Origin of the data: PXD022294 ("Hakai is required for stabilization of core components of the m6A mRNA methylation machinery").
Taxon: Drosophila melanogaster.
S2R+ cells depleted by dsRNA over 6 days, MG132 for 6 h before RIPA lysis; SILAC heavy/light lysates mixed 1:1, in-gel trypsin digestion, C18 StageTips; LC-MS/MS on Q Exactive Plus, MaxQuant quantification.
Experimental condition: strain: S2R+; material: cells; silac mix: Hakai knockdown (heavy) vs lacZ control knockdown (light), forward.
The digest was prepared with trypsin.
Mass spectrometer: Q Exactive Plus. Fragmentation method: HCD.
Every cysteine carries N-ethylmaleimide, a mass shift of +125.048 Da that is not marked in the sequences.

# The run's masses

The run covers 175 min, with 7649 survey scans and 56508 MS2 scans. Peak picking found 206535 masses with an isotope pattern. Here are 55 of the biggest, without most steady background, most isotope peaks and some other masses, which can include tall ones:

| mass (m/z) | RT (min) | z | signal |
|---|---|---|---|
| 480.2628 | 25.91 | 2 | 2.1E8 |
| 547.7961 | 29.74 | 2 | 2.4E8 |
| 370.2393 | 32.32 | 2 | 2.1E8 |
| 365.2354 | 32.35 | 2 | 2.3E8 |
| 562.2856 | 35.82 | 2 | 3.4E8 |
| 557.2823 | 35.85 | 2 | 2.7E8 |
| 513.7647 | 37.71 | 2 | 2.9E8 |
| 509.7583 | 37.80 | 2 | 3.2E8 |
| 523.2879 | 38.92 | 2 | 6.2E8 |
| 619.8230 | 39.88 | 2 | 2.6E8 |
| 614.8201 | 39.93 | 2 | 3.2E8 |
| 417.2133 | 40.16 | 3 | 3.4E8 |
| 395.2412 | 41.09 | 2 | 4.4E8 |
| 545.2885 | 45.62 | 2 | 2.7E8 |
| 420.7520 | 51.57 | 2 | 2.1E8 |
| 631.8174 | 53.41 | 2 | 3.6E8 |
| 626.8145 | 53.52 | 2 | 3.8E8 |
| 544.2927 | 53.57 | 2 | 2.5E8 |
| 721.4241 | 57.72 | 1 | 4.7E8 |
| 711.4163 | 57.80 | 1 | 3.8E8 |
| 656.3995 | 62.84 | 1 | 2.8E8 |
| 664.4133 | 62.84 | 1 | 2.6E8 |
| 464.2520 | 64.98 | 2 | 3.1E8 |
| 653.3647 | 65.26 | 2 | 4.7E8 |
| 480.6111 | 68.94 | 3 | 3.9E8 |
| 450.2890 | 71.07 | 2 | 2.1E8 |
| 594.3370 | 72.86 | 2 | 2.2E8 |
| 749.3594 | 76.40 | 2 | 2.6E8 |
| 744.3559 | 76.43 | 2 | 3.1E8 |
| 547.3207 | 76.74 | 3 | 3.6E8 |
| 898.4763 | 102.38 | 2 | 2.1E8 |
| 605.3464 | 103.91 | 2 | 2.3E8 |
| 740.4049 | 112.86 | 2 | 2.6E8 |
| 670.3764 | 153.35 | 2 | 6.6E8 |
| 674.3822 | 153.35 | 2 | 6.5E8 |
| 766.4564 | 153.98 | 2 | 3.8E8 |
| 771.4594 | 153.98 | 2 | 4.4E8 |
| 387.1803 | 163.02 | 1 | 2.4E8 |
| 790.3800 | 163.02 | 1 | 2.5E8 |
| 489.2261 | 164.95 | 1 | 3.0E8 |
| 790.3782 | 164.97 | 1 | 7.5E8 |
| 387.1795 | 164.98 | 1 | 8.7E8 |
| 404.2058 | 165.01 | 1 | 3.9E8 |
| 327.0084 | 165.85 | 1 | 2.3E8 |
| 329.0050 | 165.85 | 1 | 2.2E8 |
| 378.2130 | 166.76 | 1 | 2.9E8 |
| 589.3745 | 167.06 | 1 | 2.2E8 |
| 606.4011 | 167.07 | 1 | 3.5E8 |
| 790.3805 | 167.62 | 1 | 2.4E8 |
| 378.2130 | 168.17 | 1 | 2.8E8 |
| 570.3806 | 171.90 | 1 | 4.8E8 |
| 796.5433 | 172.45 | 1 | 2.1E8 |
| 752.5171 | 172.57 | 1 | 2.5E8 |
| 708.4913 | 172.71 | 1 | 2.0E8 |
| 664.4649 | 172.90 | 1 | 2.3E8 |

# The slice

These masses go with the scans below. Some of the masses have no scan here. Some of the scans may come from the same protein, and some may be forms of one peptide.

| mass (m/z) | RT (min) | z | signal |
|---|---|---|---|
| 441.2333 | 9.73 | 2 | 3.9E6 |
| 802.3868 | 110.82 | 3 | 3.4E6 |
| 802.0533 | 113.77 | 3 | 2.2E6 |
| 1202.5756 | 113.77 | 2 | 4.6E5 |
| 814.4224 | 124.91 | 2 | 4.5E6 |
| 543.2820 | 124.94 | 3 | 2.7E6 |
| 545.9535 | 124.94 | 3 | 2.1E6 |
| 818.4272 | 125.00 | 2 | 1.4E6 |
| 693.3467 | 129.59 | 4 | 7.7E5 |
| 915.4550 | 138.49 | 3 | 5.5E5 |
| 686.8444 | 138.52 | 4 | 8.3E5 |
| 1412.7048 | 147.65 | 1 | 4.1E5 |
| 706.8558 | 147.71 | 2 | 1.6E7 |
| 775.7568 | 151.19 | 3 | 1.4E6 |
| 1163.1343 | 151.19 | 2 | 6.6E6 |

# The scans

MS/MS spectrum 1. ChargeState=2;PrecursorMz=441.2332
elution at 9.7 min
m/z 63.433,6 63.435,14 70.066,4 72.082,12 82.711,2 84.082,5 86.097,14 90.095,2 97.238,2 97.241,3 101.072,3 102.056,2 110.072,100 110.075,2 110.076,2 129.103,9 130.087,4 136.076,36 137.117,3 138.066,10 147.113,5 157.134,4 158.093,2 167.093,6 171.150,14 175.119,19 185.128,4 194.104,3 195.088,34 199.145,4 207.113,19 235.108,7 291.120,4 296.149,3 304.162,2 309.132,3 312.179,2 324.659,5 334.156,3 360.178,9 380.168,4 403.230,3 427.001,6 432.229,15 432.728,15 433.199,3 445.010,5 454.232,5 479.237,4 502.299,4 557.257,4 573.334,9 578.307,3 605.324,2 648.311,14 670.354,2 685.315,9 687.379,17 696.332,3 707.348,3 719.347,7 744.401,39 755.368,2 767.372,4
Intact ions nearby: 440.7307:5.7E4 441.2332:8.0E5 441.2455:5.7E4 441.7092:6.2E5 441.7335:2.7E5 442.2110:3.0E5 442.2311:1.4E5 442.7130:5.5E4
Call: HGNAVVER
Reliability: almost certain, 99%
Explained peaks: 72.082 -> imm(V) | 102.056 -> imm(E) | 110.072 -> imm(H) | 158.093 -> y1-NH3 | 167.093 -> a2 | 171.150 -> int(VV-CO) | 175.119 -> y1 | 195.088 -> b2 | 199.145 -> int(VV) | 291.120 -> b3-H2O | 304.162 -> y2 | 309.132 -> b3 | 380.168 -> b4 | 403.230 -> y3 | 432.229 -> precursor-H2O 2+ | 432.728 -> precursor-H2O 2+ iso1 | 479.237 -> b5 | 502.299 -> y4 | 573.334 -> y5 | 578.307 -> b6 | 670.354 -> y6-NH3 | 687.379 -> y6 | 707.348 -> b7 | 744.401 -> y7

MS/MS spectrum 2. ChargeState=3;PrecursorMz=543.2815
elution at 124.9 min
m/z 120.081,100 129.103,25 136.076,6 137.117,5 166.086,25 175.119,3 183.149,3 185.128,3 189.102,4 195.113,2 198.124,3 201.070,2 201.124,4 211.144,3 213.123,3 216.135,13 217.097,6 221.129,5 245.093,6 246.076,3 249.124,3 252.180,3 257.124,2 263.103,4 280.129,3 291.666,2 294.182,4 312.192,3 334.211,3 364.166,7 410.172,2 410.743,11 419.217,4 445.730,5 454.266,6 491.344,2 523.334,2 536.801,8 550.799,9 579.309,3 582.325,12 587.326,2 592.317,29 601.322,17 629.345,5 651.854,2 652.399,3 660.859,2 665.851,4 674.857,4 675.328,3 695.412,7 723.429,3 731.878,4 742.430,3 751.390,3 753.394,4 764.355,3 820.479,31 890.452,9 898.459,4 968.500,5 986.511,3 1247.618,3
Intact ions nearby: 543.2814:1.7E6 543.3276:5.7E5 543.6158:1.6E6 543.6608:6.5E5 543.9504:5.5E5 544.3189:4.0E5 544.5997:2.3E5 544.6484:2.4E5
Call: SKGYFAVHPLTFNF
Reliability: almost certain, 99%
Explained peaks: 120.081 -> imm(F) | 136.076 -> imm(Y) | 166.086 -> y1 | 183.149 -> int(PL-CO) | 198.124 -> b2-H2O | 211.144 -> int(PL) | 216.135 -> b2 | 221.129 -> int(TF-CO) | 249.124 -> int(TF) | 263.103 -> y2-NH3 | 280.129 -> y2 | 294.182 -> int(PLT-H2O) | 312.192 -> int(PLT) | 410.172 -> y3-NH3 | 445.730 -> b8 2+ | 550.799 -> b10 2+ | 592.317 -> b11-H2O 2+ | 601.322 -> b11 2+ | 665.851 -> b12-H2O 2+ | 674.857 -> b12 2+ | 731.878 -> b13 2+ | 753.394 -> b7 | 890.452 -> b8

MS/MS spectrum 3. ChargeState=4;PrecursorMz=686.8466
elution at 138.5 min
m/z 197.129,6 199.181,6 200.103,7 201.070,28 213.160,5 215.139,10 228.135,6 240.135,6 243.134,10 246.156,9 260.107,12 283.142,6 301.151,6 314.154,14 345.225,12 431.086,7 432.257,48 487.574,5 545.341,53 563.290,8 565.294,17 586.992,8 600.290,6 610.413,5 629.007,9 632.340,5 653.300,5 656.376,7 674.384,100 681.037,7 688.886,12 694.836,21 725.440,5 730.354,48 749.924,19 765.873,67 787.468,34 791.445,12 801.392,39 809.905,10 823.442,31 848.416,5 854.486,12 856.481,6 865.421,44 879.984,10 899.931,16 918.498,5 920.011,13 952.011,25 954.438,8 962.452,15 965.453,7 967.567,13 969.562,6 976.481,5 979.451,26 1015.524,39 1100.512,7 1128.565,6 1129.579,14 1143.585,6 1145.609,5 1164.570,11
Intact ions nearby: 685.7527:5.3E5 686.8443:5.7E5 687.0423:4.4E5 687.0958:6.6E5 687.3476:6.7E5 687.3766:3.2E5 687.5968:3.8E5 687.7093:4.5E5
Call: MQLSEHVHPSLEAAAQCIELSVAR
Reliability: almost certain, 99%
Explained peaks: 200.103 -> int(AQ) | 215.139 -> int(LE-CO) | 243.134 -> int(LE) | 246.156 -> y2 | 260.107 -> b2 | 345.225 -> y3 | 432.257 -> y4 | 545.341 -> y5 | 563.290 -> y9-H2O 2+ | 653.300 -> b17 3+ | 656.376 -> y6-H2O | 674.384 -> y6 | 694.836 -> b12 2+ | 730.354 -> b13 2+ | 765.873 -> b14 2+ | 787.468 -> y7 | 801.392 -> b15 2+ | 865.421 -> b16 2+ | 962.452 -> b8 | 979.451 -> b17 2+ | 1015.524 -> y8 | 1100.512 -> b19 2+ | 1143.585 -> y9

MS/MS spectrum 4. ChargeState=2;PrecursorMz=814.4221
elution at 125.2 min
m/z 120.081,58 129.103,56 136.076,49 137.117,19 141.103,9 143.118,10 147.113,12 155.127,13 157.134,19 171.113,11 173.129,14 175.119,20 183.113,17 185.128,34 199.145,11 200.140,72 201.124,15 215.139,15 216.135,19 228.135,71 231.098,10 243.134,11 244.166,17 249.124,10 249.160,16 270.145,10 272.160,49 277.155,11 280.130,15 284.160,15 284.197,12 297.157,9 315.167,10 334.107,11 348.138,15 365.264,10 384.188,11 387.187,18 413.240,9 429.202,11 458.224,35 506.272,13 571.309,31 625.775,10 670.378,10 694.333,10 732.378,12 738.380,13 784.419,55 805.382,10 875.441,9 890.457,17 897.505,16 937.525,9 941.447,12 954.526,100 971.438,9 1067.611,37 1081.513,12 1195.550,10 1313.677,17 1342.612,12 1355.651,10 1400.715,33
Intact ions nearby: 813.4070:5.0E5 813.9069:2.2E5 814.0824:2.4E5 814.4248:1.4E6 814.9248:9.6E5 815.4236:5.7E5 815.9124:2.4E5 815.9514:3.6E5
Same neutral mass as scan 2, in a different charge state and at about the same time. Shared peaks include that scan's b2, b8 and y2.
Call: SKGYFAVHPLTFNF
Reliability: highly likely, 90%
Explained peaks: 120.081 -> imm(F) | 136.076 -> imm(Y) | 216.135 -> b2 | 280.130 -> y2 | 738.380 -> y6 | 875.441 -> y7 | 890.457 -> b8
Probably co-isolated: AVIELENYGMPFSR, charge 2, m/z 813.41; its peaks: 171.113 -> b2 | 175.119 -> y1 | 284.197 -> b3 | 413.240 -> b4 | 506.272 -> y4 | 694.333 -> y6 | 971.438 -> y8 | 1342.612 -> y11

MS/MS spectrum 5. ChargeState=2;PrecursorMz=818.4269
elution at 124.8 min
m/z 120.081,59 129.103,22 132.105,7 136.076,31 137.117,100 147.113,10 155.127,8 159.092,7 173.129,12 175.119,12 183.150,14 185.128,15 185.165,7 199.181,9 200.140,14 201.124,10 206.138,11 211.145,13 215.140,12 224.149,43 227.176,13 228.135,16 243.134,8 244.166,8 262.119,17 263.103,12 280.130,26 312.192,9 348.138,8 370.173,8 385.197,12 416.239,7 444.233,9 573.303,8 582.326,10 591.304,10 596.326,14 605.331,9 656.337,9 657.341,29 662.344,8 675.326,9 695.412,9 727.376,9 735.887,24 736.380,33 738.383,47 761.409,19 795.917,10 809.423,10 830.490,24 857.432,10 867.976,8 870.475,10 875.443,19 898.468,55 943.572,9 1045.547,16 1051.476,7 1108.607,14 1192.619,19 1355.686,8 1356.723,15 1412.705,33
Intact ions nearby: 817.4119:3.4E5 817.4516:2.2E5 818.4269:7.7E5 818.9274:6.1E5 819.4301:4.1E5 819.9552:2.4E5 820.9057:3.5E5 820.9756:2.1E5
Relative to scan 4, the neutral mass is about 8.01 Da heavier. The peaks in common include scan 4's y2, y6 and y7. Moved by the same mass: that scan's b2 to 224.149, b8 to 898.468.
Call: SK(+8.01)GYFAVHPLTFNF
Reliability: almost certain, 99%
Explained peaks: 120.081 -> imm(F) | 136.076 -> imm(Y) | 183.150 -> int(PL-CO) | 206.138 -> b2-H2O | 211.145 -> int(PL) | 215.140 -> int(LT) | 224.149 -> b2 | 262.119 -> y2-H2O | 263.103 -> y2-NH3 | 280.130 -> y2 | 312.192 -> int(PLT) | 416.239 -> a4 | 444.233 -> b4 | 573.303 -> int(PLTFN) | 591.304 -> b5 | 596.326 -> b11-H2O 2+ | 605.331 -> b11 2+ | 662.344 -> b6 | 727.376 -> b13-NH3 2+ | 735.887 -> b13 2+ | 738.383 -> y6 | 761.409 -> b7 | 809.423 -> precursor-H2O 2+ | 857.432 -> y7-H2O | 870.475 -> a8 | 875.443 -> y7 | 898.468 -> b8 | 1045.547 -> y9 | 1108.607 -> b10 | 1192.619 -> y10 | 1355.686 -> y11 | 1356.723 -> b12 | 1412.705 -> y12

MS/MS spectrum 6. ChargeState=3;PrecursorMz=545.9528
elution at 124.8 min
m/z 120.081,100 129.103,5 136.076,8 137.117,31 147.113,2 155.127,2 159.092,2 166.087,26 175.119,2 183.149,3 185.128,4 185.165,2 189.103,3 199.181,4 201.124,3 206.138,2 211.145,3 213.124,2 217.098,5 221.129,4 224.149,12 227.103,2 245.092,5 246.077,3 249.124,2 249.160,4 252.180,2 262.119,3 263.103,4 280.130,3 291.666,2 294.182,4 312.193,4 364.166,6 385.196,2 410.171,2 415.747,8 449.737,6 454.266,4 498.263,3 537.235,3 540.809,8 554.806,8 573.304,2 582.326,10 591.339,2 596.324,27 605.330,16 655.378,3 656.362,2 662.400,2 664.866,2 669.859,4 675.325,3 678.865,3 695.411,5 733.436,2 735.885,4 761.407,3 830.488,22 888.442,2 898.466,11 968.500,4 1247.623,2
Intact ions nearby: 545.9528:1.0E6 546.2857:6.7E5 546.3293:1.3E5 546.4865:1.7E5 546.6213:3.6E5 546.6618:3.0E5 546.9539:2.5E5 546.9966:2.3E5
Same neutral mass as scan 5, in a different charge state and at about the same time. Recurring here: that scan's b2, b7, b8, b11 2+, b13 2+ and y2.
Call: SK(+8.01)GYFAVHPLTFNF
Reliability: almost certain, 99%
Explained peaks: 120.081 -> imm(F) | 136.076 -> imm(Y) | 166.087 -> y1 | 183.149 -> int(PL-CO) | 206.138 -> b2-H2O | 211.145 -> int(PL) | 221.129 -> int(TF-CO) | 224.149 -> b2 | 249.124 -> int(TF) | 262.119 -> y2-H2O | 263.103 -> y2-NH3 | 280.130 -> y2 | 294.182 -> int(PLT-H2O) | 312.193 -> int(PLT) | 410.171 -> y3-NH3 | 449.737 -> b8 2+ | 498.263 -> b9 2+ | 554.806 -> b10 2+ | 573.304 -> int(PLTFN) | 596.324 -> b11-H2O 2+ | 605.330 -> b11 2+ | 669.859 -> b12-H2O 2+ | 678.865 -> b12 2+ | 735.885 -> b13 2+ | 761.407 -> b7 | 898.466 -> b8

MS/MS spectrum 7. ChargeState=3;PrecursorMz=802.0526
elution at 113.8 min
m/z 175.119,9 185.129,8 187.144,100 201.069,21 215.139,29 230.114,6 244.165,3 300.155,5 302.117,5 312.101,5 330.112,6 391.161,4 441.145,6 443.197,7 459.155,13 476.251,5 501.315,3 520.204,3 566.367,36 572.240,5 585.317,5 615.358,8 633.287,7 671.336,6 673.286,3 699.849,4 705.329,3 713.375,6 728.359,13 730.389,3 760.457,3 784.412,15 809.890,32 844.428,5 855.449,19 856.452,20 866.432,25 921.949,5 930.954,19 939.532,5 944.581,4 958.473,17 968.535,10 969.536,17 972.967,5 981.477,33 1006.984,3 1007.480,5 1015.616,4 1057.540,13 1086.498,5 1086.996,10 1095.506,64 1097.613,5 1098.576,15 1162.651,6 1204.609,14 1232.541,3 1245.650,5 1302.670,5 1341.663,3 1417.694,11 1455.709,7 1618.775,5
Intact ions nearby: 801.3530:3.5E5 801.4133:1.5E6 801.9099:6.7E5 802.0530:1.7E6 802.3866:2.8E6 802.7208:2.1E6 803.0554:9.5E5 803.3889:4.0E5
Call: TLCTEIYGGHFVNNDNNLVR
Reliability: almost certain, 99%
Explained peaks: 175.119 -> y1 | 187.144 -> a2 | 215.139 -> b2 | 302.117 -> int(CT-CO) | 312.101 -> int(CT-H2O) | 330.112 -> int(CT) | 441.145 -> int(CTE-H2O) | 443.197 -> b3 | 459.155 -> int(CTE) | 501.315 -> y4 | 572.240 -> int(LCTE) | 615.358 -> y5 | 671.336 -> y11 2+ | 673.286 -> b5 | 699.849 -> y12 2+ | 728.359 -> y13 2+ | 730.389 -> y6 | 809.890 -> y14 2+ | 844.428 -> y7 | 866.432 -> y15 2+ | 921.949 -> y16-H2O 2+ | 930.954 -> y16 2+ | 958.473 -> y8 | 972.967 -> y17-NH3 2+ | 981.477 -> y17 2+ | 1057.540 -> y9 | 1086.498 -> y18-H2O 2+ | 1086.996 -> y18-NH3 2+ | 1095.506 -> y18 2+ | 1204.609 -> y10 | 1341.663 -> y11 | 1455.709 -> y13 | 1618.775 -> y14

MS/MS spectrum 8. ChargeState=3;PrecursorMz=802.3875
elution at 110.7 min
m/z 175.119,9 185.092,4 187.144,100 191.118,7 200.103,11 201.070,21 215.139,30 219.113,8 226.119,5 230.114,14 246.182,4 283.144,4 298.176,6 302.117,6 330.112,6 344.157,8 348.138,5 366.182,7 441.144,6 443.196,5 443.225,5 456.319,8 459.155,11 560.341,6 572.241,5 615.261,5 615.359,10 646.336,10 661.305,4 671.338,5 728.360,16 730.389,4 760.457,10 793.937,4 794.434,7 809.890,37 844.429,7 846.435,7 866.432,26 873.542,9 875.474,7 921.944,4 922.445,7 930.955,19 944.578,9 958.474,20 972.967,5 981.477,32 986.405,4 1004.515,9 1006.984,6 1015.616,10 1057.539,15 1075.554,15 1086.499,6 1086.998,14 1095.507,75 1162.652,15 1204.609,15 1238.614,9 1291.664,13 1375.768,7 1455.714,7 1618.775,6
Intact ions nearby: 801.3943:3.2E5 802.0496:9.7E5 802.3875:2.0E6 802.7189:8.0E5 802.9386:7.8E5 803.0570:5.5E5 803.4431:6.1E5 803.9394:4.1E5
Call: TLCTEIYGGHFVNNDNNLVR via the M+1 peak
Reliability: almost certain, 99%
Explained peaks: 175.119 -> y1 | 187.144 -> a2 | 215.139 -> b2 | 302.117 -> int(CT-CO) | 330.112 -> int(CT) | 441.144 -> int(CTE-H2O) | 443.196 -> b3 | 459.155 -> int(CTE) | 572.241 -> int(LCTE) | 615.359 -> y5 | 671.338 -> y11 2+ | 728.360 -> y13 2+ | 730.389 -> y6 | 809.890 -> y14 2+ | 844.429 -> y7 | 866.432 -> y15 2+ | 921.944 -> y16-H2O 2+ | 922.445 -> y16-NH3 2+ | 930.955 -> y16 2+ | 958.474 -> y8 | 972.967 -> y17-NH3 2+ | 981.477 -> y17 2+ | 1057.539 -> y9 | 1086.499 -> y18-H2O 2+ | 1086.998 -> y18-NH3 2+ | 1095.507 -> y18 2+ | 1204.609 -> y10 | 1455.714 -> y13 | 1618.775 -> y14

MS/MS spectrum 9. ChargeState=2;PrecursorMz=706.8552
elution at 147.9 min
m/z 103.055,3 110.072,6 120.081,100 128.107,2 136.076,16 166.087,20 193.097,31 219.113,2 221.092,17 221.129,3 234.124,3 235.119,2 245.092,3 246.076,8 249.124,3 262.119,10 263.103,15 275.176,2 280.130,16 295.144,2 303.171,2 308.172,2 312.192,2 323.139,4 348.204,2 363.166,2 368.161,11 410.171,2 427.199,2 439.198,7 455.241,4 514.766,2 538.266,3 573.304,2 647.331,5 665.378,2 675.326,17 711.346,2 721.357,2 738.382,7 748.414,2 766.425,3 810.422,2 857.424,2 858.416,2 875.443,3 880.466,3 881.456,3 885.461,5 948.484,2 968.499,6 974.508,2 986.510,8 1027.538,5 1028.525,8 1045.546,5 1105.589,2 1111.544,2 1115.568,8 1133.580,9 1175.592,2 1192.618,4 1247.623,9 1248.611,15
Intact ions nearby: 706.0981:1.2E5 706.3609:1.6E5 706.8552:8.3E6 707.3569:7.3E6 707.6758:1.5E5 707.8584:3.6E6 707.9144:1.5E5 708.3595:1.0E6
Compared with scan 2, the neutral mass is about 215.13 Da lighter. Shared peaks include scan 2's y1 and y2. Shifted by that mass: that scan's b7 to 538.266 (b5 here), b8 to 675.326 (b6 here).
Call: GYFAVHPLTFNF
Reliability: almost certain, 99%
Explained peaks: 110.072 -> imm(H) | 120.081 -> imm(F) | 136.076 -> imm(Y) | 166.087 -> y1 | 193.097 -> a2 | 219.113 -> int(FA) | 221.092 -> b2 | 221.129 -> int(TF-CO) | 235.119 -> int(HP) | 249.124 -> int(TF) | 262.119 -> y2-H2O | 263.103 -> y2-NH3 | 280.130 -> y2 | 308.172 -> int(AVH) | 312.192 -> int(PLT) | 348.204 -> int(HPL) | 363.166 -> int(TFN) | 368.161 -> b3 | 410.171 -> y3-NH3 | 427.199 -> y3 | 439.198 -> b4 | 455.241 -> int(FAVH) | 514.766 -> y9-NH3 2+ | 538.266 -> b5 | 573.304 -> int(PLTFN) | 647.331 -> a6 | 675.326 -> b6 | 721.357 -> y6-NH3 | 738.382 -> y6 | 857.424 -> y7-H2O | 858.416 -> y7-NH3 | 875.443 -> y7 | 885.461 -> b8 | 968.499 -> b9-H2O | 974.508 -> y8 | 986.510 -> b9 | 1027.538 -> y9-H2O | 1028.525 -> y9-NH3 | 1045.546 -> y9 | 1105.589 -> a10 | 1115.568 -> b10-H2O | 1133.580 -> b10 | 1175.592 -> y10-NH3 | 1192.618 -> y10 | 1247.623 -> b11

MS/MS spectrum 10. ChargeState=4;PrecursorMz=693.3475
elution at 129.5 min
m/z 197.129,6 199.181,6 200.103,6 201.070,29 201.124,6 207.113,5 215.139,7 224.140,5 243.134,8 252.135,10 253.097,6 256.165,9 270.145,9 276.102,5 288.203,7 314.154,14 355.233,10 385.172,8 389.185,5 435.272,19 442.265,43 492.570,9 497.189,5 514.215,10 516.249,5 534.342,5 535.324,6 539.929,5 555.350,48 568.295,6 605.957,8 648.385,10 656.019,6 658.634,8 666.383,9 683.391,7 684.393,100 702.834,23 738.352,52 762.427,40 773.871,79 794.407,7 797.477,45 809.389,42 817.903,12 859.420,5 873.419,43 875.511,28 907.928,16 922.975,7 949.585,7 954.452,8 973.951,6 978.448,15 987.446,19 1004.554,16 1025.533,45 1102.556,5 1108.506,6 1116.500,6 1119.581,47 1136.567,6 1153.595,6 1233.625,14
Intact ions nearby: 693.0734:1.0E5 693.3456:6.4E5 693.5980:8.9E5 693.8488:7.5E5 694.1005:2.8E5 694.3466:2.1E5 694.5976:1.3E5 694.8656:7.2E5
Call: M(+15.99)QLSEHVHPSLEAAAQCIELSVAR(+10.01)
Reliability: almost certain, 99%
Explained peaks: 200.103 -> int(AQ) | 201.124 -> int(LS) | 215.139 -> int(LE-CO) | 243.134 -> int(LE) | 256.165 -> y2 | 276.102 -> b2 | 355.233 -> y3 | 389.185 -> b3 | 442.265 -> y4 | 492.570 -> b13 3+ | 516.249 -> b14 3+ | 539.929 -> b15 3+ | 555.350 -> y5 | 568.295 -> y9-H2O 2+ | 658.634 -> b17 3+ | 666.383 -> y6-H2O | 684.393 -> y6 | 702.834 -> b12 2+ | 738.352 -> b13 2+ | 773.871 -> b14 2+ | 797.477 -> y7 | 809.389 -> b15 2+ | 873.419 -> b16 2+ | 978.448 -> b8 | 987.446 -> b17 2+ | 1025.533 -> y8 | 1108.506 -> b19 2+ | 1136.567 -> y9-NH3 | 1153.595 -> y9

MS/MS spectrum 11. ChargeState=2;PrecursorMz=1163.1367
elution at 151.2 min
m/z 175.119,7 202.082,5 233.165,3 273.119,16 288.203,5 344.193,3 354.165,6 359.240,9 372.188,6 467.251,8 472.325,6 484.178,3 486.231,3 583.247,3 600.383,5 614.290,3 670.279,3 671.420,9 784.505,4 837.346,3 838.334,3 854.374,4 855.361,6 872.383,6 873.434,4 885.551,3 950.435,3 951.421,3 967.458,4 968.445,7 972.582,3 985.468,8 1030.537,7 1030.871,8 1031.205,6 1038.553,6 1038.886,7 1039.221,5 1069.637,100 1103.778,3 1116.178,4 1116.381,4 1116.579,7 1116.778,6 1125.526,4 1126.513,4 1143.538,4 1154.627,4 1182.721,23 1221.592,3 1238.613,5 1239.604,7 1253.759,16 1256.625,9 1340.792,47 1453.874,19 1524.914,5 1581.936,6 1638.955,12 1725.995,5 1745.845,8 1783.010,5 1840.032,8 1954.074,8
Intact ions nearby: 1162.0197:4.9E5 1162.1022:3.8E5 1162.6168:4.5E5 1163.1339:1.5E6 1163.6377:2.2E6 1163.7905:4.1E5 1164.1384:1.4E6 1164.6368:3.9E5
Call: SNAVNGGSGGAISALPSTLAQLALR
Reliability: almost certain, 99%
Explained peaks: 175.119 -> y1 | 202.082 -> b2 | 273.119 -> b3 | 288.203 -> y2 | 344.193 -> a4 | 359.240 -> y3 | 372.188 -> b4 | 472.325 -> y4 | 486.231 -> b5 | 583.247 -> b7-NH3 | 600.383 -> y5 | 670.279 -> b8-NH3 | 671.420 -> y6 | 784.505 -> y7 | 854.374 -> b11-H2O | 855.361 -> b11-NH3 | 872.383 -> b11 | 885.551 -> y8 | 967.458 -> b12-H2O | 968.445 -> b12-NH3 | 972.582 -> y9 | 985.468 -> b12 | 1069.637 -> y10 | 1125.526 -> b14-H2O | 1126.513 -> b14-NH3 | 1143.538 -> b14 | 1154.627 -> precursor-NH3 2+ | 1182.721 -> y11 | 1238.613 -> b15-H2O | 1239.604 -> b15-NH3 | 1253.759 -> y12 | 1256.625 -> b15 | 1340.792 -> y13 | 1453.874 -> y14 | 1524.914 -> y15 | 1581.936 -> y16 | 1638.955 -> y17 | 1725.995 -> y18 | 1783.010 -> y19 | 1840.032 -> y20 | 1954.074 -> y21

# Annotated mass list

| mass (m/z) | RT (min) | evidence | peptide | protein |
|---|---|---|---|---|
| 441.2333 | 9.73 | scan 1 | HGNAVVER | Egm |
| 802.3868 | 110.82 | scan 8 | TLCTEIYGGHFVNNDNNLVR via the M+1 peak | Egm |
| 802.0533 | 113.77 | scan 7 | TLCTEIYGGHFVNNDNNLVR | Egm |
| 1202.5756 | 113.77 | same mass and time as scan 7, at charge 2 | TLCTEIYGGHFVNNDNNLVR | Egm |
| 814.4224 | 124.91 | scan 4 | SKGYFAVHPLTFNF | Egm |
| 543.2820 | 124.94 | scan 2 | SKGYFAVHPLTFNF | Egm |
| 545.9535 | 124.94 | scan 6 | SK(+8.01)GYFAVHPLTFNF | Egm |
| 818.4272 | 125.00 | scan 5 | SK(+8.01)GYFAVHPLTFNF | Egm |
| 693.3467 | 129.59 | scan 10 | M(+15.99)QLSEHVHPSLEAAAQCIELSVAR(+10.01) | Egm |
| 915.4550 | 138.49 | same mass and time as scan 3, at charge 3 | MQLSEHVHPSLEAAAQCIELSVAR | Egm |
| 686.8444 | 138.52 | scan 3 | MQLSEHVHPSLEAAAQCIELSVAR | Egm |
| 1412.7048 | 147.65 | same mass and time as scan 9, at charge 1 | GYFAVHPLTFNF | Egm |
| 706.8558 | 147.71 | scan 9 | GYFAVHPLTFNF | Egm |
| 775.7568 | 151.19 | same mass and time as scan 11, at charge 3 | SNAVNGGSGGAISALPSTLAQLALR | pnut |
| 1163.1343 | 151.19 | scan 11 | SNAVNGGSGGAISALPSTLAQLALR | pnut |

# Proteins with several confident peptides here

- Scans 1, 2, 3, 4, 5, 6, 7, 8, 9 and 10: 5 peptides of Complex I assembly factor Egm, mitochondrial (Egm, Q5U117). These scans cover residues 502-525, 537-544, 599-618 and 626-639 of its 639 residues.